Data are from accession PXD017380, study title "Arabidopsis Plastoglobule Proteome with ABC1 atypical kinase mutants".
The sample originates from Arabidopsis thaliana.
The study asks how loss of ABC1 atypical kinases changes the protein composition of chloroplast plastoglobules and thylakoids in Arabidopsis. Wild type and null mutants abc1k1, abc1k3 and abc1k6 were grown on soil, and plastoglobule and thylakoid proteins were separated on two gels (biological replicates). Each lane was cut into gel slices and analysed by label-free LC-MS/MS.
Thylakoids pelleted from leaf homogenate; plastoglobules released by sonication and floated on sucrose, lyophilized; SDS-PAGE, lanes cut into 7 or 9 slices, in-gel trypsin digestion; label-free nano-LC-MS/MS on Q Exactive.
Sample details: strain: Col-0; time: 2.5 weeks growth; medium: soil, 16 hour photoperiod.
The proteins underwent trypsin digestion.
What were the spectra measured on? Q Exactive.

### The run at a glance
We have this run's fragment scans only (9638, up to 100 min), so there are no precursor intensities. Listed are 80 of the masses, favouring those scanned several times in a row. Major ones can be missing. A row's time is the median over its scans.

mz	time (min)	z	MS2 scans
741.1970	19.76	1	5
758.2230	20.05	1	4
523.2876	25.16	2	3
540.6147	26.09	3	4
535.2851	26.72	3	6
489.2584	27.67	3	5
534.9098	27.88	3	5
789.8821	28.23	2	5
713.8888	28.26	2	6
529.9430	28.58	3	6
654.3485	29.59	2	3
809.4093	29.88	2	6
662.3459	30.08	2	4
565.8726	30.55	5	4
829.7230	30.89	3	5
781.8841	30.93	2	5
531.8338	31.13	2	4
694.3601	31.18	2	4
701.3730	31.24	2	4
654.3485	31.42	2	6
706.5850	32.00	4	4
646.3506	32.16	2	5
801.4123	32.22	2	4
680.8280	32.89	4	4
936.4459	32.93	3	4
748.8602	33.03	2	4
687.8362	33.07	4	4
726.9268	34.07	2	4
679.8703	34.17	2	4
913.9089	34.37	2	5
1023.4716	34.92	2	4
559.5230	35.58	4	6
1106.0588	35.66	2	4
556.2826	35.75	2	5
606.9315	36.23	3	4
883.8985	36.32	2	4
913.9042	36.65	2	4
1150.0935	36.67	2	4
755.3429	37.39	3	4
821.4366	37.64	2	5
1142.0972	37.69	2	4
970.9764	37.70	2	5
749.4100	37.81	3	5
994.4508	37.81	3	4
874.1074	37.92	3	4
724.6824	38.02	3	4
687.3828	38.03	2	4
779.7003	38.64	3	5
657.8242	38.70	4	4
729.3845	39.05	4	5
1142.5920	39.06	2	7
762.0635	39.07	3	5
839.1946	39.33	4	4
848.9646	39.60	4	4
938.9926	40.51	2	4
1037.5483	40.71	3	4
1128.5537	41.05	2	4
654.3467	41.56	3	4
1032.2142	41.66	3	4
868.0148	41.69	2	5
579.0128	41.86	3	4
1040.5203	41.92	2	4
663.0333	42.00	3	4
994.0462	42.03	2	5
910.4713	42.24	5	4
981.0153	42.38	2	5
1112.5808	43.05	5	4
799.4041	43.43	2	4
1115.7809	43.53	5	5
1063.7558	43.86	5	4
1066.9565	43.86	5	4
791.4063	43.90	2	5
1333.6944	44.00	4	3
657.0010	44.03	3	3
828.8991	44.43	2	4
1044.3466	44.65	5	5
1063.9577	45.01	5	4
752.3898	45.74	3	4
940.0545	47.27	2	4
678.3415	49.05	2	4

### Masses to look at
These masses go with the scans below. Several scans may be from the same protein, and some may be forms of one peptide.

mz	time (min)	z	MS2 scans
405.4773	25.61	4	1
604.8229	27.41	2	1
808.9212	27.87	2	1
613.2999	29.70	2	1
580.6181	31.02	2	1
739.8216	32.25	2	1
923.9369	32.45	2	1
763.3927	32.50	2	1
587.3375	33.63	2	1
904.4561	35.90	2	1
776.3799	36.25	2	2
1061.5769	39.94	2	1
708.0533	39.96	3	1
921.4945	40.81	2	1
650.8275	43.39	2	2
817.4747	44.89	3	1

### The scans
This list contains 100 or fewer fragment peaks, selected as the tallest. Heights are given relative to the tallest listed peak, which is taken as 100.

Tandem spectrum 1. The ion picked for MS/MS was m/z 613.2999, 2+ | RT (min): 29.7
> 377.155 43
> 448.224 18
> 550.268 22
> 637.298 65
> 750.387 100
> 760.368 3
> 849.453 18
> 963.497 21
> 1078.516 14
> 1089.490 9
Peak assignments: {"y5": 550.268, "y6 +S": 637.298, "y7 +L": 750.387, "y8 +V": 849.453, "y9 +N": 963.497, "y10 +D": 1078.516}
Call: FDNVLSGC[+71.0371]TAK [probable]
Source protein: D-amino-acid transaminase, chloroplastic (DAAT, Q8L493)

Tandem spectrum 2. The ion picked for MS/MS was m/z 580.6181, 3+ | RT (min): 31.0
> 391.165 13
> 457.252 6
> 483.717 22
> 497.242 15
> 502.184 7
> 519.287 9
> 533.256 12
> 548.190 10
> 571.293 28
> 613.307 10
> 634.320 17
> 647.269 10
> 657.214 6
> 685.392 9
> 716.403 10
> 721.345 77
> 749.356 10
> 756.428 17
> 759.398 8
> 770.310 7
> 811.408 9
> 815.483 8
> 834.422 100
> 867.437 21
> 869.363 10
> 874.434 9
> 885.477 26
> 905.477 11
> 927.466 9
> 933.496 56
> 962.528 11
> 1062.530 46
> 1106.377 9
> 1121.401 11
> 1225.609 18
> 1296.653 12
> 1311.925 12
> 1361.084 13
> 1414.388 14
Peak assignments: {"y4": 519.287, "y5 +D": 634.320, "y6 +S": 721.345, "y7 +L": 834.422, "y8 +V": 933.496, "y9 +E": 1062.530, "y10 +Y": 1225.609, "y10^2": 613.307, "y11 +A": 1296.653, "y13^2 +SN": 749.356, "b5-18": 497.242}
Call: EISNAYEVLSDDEKK [secure]
Source protein: Chaperone protein dnaJ A6, chloroplastic (DJA6, Q9SJZ7)

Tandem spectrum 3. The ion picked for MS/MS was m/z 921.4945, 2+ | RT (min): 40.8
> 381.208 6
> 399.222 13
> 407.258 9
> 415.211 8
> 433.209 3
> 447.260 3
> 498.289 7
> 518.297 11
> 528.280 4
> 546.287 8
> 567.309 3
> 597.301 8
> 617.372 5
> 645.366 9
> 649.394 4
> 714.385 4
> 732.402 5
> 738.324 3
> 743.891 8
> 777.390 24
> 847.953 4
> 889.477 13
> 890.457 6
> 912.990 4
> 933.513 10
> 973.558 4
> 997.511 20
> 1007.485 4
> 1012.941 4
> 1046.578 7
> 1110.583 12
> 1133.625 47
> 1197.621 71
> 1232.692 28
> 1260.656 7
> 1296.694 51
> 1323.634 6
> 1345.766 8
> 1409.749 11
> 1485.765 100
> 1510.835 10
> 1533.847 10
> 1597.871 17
Peak assignments: {"y3 +FIK": 407.258, "y5 +EI": 649.394, "y8 +SNM(+15.99)": 997.511, "y9 +L": 1110.583, "y10 +S": 1197.621, "y11 +V": 1296.694, "y12 +L": 1409.749, "y13 +T": 1510.835, "y14 +S": 1597.871, "y15^2 +P": 847.953, "b4": 433.209, "b5 +L": 546.287, "b6 +V": 645.366, "b7 +S": 732.402, "y8-64": 933.513, "y10-64": 1133.625, "y11-64": 1232.692, "y14-64": 1533.847, "b5-18": 528.280, "b7-18": 714.385, "a5": 518.297, "a6": 617.372, "prec-17^2": 912.990, "int. PSTL": 399.222}
Call: FPSTLVSLSNM(+15.99)EIFIK [secure]
Source protein: Probable plastid-lipid-associated protein 9, chloroplastic (PAP9, Q9M2P7)

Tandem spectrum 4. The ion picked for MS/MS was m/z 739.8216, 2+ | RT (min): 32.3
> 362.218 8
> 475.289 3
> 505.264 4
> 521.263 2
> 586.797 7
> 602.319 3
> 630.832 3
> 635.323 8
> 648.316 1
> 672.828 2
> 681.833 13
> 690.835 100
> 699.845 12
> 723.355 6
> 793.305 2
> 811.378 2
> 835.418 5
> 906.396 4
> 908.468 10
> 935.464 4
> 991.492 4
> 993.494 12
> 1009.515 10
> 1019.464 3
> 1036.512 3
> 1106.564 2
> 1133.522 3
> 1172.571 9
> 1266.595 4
Peak assignments: {"y5": 648.316, "y6 +Y": 811.378}
Call: YANGDFYEGTWR [uncertain]
Source protein: Phosphatidylinositol 4-phosphate 5-kinase 1 (PIP5K1, Q56YP2), if the peptide is right

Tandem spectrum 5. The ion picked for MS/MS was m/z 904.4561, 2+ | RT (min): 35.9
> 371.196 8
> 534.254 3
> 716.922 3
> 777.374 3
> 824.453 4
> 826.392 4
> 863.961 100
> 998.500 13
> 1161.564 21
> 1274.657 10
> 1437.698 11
Peak assignments: {"y8": 824.453, "y9 +C[+71.0371]": 998.500, "y10 +Y": 1161.564, "y11 +I": 1274.657, "y12 +Y": 1437.698, "b3 +LEQ": 371.196, "b4 +Y": 534.254}
Call: LEQYIYC[+71.0371]SSAGVYLK [probable]
Source protein: Chloroplast stem-loop binding protein of 41 kDa b, chloroplastic (CSP41B, Q9SA52)

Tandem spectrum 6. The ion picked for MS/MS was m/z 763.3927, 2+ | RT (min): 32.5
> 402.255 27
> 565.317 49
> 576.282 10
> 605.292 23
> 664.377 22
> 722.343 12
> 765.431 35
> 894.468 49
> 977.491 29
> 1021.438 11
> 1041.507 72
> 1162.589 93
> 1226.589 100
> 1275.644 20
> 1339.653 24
Peak assignments: {"y4": 565.317, "y5 +V": 664.377, "y6 +T": 765.431, "y7 +E": 894.468, "y8 +M(+15.99)": 1041.507, "y10 +GQ": 1226.589, "y11 +L": 1339.653, "y9-18^2": 576.282, "y10-64": 1162.589, "y10-17^2": 605.292}
Call: SVLGQM(+15.99)ETVYLNR [secure]
Source protein: 2-oxoadipate dioxygenase/decarboxylase, chloroplastic (At1g07040, Q9LMJ7)

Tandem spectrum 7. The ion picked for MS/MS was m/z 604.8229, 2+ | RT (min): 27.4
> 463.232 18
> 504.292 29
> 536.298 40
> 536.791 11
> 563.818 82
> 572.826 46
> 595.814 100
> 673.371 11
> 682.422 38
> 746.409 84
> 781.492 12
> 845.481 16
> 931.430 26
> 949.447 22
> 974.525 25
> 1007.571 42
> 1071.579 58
Peak assignments: {"y6": 746.409, "y7 +V": 845.481, "y8 +E": 974.525, "y9 +P": 1071.579, "y9^2": 536.298, "b4": 463.232, "b6 +PL": 673.371, "b8 +M(+15.99)E": 949.447, "y9-64^2": 504.292, "b8-18": 931.430, "prec-64^2": 572.826, "prec-18^2": 595.814}
Call: HPEVPLM(+15.99)EIK [secure]
Source protein: hypothetical protein (AT9943_LOCUS17567, A0A7G2F3G0)

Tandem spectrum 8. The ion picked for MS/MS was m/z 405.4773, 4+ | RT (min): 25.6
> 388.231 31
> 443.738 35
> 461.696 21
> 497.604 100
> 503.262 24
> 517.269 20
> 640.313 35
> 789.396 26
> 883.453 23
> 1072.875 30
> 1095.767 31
Peak assignments: {"y3 +VNR": 388.231, "y4 +D": 503.262, "y5 +H": 640.313, "y13^3": 497.604, "y7-17": 883.453}
Call: KPGVTHVFLHDVNR [probable]
Source protein: Arabinogalactan O-methyltransferase 1 (AGM1, Q9C7F9)

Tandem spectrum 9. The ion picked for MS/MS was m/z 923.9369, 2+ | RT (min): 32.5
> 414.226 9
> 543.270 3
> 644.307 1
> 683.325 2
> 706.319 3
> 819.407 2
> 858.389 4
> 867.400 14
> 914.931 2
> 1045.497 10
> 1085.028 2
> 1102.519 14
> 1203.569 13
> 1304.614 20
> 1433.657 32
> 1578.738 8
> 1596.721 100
Peak assignments: {"y5": 706.319, "y6 +I": 819.407, "y8 +PE": 1045.497, "y9 +G": 1102.519, "y10 +T": 1203.569, "y11 +T": 1304.614, "y12 +E": 1433.657, "y13 +Y": 1596.721, "y14^2 +H": 867.400, "b5": 644.307, "y14-18^2": 858.389, "prec-18^2": 914.931}
Call: IHYETTGPEIWEDTR [secure]
Source protein: Cysteine synthase, chloroplastic/chromoplastic (OASB, P47999)

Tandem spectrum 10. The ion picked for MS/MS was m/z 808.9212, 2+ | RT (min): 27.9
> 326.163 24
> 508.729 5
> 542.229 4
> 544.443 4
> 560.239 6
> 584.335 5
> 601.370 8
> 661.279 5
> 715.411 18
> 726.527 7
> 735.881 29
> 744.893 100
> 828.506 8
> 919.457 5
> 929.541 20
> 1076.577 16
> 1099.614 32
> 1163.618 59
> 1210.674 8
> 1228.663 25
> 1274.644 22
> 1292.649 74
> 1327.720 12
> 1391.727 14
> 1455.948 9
Peak assignments: {"y5": 601.370, "y6 +N": 715.411, "y7 +L": 828.506, "y8 +T": 929.541, "y9 +M(+15.99)": 1076.577, "y10 +S": 1163.618, "y11 +E": 1292.649, "y12 +V": 1391.727, "y13^2 +P": 744.893, "y5-17": 584.335, "y10-64": 1099.614, "y11-64": 1228.663, "y11-18": 1274.644, "y12-64": 1327.720, "y13-18^2": 735.881, "int. PVESM(+15.99)": 560.239}
Call: GAPVESM(+15.99)TLNQQVVK [secure]
Source protein: GDSL esterase/lipase ESM1 (ESM1, Q9LJG3)

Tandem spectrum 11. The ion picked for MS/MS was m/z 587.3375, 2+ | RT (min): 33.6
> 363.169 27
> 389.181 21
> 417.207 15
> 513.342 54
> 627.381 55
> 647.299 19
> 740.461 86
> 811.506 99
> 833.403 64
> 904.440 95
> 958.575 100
Peak assignments: {"y5": 513.342, "y6 +N": 627.381, "y7 +I": 740.461, "y8 +A": 811.506, "y9 +F": 958.575, "b3 +TNF": 363.169}
Call: TNFAINPIGVK [secure]
Source protein: D-amino-acid transaminase, chloroplastic (DAAT, Q8L493)

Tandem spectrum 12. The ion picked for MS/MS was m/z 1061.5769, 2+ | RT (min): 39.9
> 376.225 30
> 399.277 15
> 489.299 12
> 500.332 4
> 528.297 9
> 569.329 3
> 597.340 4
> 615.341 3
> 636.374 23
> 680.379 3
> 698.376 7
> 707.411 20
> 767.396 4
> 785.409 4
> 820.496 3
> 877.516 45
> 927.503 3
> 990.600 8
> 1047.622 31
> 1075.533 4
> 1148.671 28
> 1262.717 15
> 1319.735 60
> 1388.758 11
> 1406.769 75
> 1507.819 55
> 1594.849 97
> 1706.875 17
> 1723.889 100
Peak assignments: {"y6": 636.374, "y7 +A": 707.411, "y8 +L": 820.496, "y9 +G": 877.516, "y10 +I": 990.600, "y11 +G": 1047.622, "y12 +T": 1148.671, "y13 +N": 1262.717, "y14 +G": 1319.735, "y15 +S": 1406.769, "y16 +T": 1507.819, "y17 +S": 1594.849, "y18 +E": 1723.889, "b6": 615.341, "b11": 1075.533, "y15-18": 1388.758, "y18-17": 1706.875, "b7-18": 698.376, "b8-18": 785.409}
Call: SVLVESTSGNTGIGLAFIAASK [secure]
Source protein: Cysteine synthase, chloroplastic/chromoplastic (OASB, P47999)

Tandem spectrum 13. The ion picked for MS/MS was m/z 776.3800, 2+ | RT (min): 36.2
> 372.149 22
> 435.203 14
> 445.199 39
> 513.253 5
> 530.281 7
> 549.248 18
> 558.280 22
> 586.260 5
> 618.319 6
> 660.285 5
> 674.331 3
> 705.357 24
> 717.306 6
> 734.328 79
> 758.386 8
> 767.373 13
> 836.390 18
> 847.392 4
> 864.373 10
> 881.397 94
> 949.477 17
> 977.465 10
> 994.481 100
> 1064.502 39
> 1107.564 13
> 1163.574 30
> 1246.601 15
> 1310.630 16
Peak assignments: {"y4": 435.203, "y5 +N": 549.248, "y7 +GQ": 734.328, "y8 +F": 881.397, "y9 +L": 994.481, "y10 +I": 1107.564, "b4": 445.199, "b5 +I": 558.280, "y6-17": 660.285, "y7-17": 717.306, "y8-17": 864.373, "y9-17": 977.465, "a5": 530.281, "prec-18^2": 767.373}
Call: LDTDILFGQNGGC[+71.0371]K [probable]
Source protein: Phosphoglycolate phosphatase 1B, chloroplastic (PGLP1B, P0DKC4) (or a close relative)

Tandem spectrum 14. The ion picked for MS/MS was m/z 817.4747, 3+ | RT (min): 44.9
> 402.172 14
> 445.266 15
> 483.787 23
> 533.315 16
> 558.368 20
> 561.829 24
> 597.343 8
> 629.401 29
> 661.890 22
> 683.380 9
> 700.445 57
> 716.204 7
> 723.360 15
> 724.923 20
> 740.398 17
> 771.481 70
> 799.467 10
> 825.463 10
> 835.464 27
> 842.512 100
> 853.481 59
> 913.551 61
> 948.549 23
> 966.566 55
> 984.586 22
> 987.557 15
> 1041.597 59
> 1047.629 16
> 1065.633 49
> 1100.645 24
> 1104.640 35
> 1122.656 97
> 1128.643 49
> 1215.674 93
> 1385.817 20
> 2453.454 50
Peak assignments: {"y5": 558.368, "y6 +A": 629.401, "y7 +A": 700.445, "y8 +A": 771.481, "y9 +A": 842.512, "y10 +A": 913.551, "y11 +A": 984.586, "y13 +SG": 1128.643, "y14 +S": 1215.674, "y18^2": 799.467, "b6": 683.380, "b7 +G": 740.398, "b8 +L": 853.481, "b9 +L": 966.566, "b10 +V": 1065.633, "b11 +G": 1122.656, "b8-18": 835.464, "b9-18": 948.549, "b10-18": 1047.629, "b11-18": 1104.640}
Call: QLALQEGLLVGISSGAAAAAAIQVAK [secure]
Source protein: Cysteine synthase, chloroplastic/chromoplastic (OASB, P47999)

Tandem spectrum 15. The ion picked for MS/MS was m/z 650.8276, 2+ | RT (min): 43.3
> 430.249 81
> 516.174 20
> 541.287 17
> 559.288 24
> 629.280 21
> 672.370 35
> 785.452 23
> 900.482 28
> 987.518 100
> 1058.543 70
Peak assignments: {"y3 +WPK": 430.249, "y4 +E": 559.288, "y5 +L": 672.370, "y6 +L": 785.452, "y7 +D": 900.482, "y8 +S": 987.518, "y9 +A": 1058.543, "b6": 629.280, "y4-18": 541.287}
Call: (+42.01)-AEASDLLEWPK [secure]
Source protein: Lactoylglutathione lyase GLX1 (GLX1, O65398)

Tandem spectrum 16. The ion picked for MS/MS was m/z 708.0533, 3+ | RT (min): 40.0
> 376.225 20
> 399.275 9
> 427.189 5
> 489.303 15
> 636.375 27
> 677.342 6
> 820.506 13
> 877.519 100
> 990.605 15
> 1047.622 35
The same neutral mass as scan 12, in a different charge state and at about the same time. Recurring here: that scan's y6, y8, y9, y10 and y11.
Peak assignments: {"y4": 376.225, "y5 +I": 489.303, "y6 +F": 636.375, "y8 +LA": 820.506, "y9 +G": 877.519, "y10 +I": 990.605, "y11 +G": 1047.622}
Call: SVLVESTSGNTGIGLAFIAASK [probable]
Source protein: Cysteine synthase, chloroplastic/chromoplastic (OASB, P47999)

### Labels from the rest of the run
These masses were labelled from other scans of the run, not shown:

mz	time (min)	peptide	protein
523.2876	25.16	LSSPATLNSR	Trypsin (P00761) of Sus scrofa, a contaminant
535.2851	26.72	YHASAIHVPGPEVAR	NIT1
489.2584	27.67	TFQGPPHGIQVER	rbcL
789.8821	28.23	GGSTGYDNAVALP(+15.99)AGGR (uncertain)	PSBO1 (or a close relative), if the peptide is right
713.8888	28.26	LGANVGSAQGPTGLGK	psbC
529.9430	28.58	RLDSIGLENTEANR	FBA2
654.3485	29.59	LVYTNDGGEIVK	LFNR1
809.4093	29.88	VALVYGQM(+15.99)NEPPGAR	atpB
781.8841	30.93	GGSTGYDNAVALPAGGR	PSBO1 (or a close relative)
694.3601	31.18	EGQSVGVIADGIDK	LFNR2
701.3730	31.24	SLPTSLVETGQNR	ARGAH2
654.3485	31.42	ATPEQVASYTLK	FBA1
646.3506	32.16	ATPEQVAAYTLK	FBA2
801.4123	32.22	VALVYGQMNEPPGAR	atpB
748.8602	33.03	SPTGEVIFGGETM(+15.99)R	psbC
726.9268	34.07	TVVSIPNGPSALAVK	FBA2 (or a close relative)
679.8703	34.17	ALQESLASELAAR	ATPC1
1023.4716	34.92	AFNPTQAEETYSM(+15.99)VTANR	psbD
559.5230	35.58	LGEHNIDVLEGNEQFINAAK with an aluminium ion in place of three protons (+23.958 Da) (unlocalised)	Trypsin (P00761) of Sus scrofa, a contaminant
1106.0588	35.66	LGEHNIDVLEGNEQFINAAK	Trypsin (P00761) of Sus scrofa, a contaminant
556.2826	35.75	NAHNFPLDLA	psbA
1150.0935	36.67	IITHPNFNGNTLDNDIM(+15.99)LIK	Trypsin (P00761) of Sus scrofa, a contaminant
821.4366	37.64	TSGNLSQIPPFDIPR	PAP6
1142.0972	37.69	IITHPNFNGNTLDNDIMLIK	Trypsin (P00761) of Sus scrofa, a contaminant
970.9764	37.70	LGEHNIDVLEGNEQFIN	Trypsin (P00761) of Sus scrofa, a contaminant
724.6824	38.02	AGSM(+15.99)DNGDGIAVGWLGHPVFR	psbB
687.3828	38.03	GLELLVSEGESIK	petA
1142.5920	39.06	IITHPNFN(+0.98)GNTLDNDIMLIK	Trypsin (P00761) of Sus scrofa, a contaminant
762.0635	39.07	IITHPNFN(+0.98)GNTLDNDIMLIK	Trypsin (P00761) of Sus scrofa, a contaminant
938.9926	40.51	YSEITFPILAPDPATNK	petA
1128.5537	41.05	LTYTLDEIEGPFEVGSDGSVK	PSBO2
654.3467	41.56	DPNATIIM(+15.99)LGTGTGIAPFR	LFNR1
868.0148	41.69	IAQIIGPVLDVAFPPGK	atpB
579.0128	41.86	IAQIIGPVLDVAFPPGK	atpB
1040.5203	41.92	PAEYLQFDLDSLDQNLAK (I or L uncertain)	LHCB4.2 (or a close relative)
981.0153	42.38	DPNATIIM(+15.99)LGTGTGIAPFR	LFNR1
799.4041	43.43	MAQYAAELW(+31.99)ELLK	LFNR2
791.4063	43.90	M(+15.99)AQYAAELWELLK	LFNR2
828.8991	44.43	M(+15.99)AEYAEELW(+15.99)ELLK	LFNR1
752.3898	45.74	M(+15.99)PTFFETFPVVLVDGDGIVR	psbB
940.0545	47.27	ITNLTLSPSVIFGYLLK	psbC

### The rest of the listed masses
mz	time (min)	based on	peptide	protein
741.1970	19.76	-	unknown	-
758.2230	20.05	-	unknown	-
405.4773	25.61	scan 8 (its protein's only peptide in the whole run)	KPGVTHVFLHDVNR	AGM1 (rests on one peptide)
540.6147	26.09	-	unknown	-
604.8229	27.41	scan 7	HPEVPLM(+15.99)EIK	hypothetical protein (A0A7G2F3G0)
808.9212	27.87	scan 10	GAPVESM(+15.99)TLNQQVVK	ESM1
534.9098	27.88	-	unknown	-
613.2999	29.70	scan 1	FDNVLSGC[+71.0371]TAK	DAAT
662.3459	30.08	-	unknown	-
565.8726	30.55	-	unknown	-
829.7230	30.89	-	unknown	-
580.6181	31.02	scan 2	EISNAYEVLSDDEKK	DJA6
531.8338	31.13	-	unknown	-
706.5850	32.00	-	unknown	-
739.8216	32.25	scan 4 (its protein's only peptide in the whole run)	YANGDFYEGTWR (uncertain)	PIP5K1, if the peptide is right (rests on one peptide)
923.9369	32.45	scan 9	IHYETTGPEIWEDTR	OASB
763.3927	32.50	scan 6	SVLGQM(+15.99)ETVYLNR	At1g07040
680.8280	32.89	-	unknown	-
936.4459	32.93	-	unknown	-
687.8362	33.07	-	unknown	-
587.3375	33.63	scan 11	TNFAINPIGVK	DAAT
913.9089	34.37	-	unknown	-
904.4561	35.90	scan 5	LEQYIYC[+71.0371]SSAGVYLK	CSP41B
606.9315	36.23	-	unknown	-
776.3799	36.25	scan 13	LDTDILFGQNGGC[+71.0371]K	PGLP1B (or a close relative)
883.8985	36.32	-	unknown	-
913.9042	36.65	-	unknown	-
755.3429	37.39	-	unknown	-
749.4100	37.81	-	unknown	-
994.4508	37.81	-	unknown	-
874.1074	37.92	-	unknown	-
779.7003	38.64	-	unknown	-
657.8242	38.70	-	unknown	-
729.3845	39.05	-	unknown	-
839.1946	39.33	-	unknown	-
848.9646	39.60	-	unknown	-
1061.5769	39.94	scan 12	SVLVESTSGNTGIGLAFIAASK	OASB
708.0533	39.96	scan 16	SVLVESTSGNTGIGLAFIAASK	OASB
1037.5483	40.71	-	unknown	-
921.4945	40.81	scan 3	FPSTLVSLSNM(+15.99)EIFIK	PAP9
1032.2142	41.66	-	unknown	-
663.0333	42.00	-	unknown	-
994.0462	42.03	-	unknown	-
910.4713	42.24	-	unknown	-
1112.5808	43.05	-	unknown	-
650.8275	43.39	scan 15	(+42.01)-AEASDLLEWPK	GLX1
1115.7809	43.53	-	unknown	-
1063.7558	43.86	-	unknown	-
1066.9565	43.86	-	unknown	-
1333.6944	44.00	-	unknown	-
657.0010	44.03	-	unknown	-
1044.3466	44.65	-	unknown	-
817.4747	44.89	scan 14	QLALQEGLLVGISSGAAAAAAIQVAK	OASB
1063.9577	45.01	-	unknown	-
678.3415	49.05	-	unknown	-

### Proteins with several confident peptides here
- Scans 1 and 11: 2 peptides of D-amino-acid transaminase, chloroplastic (DAAT, Q8L493). These scans cover residues 195-205 and 276-286 of its 373 residues.
- Scans 9, 12, 14 and 16: 3 peptides of Cysteine synthase, chloroplastic/chromoplastic (OASB, P47999). These scans cover residues 138-159, 226-240 and 327-352 of its 392 residues.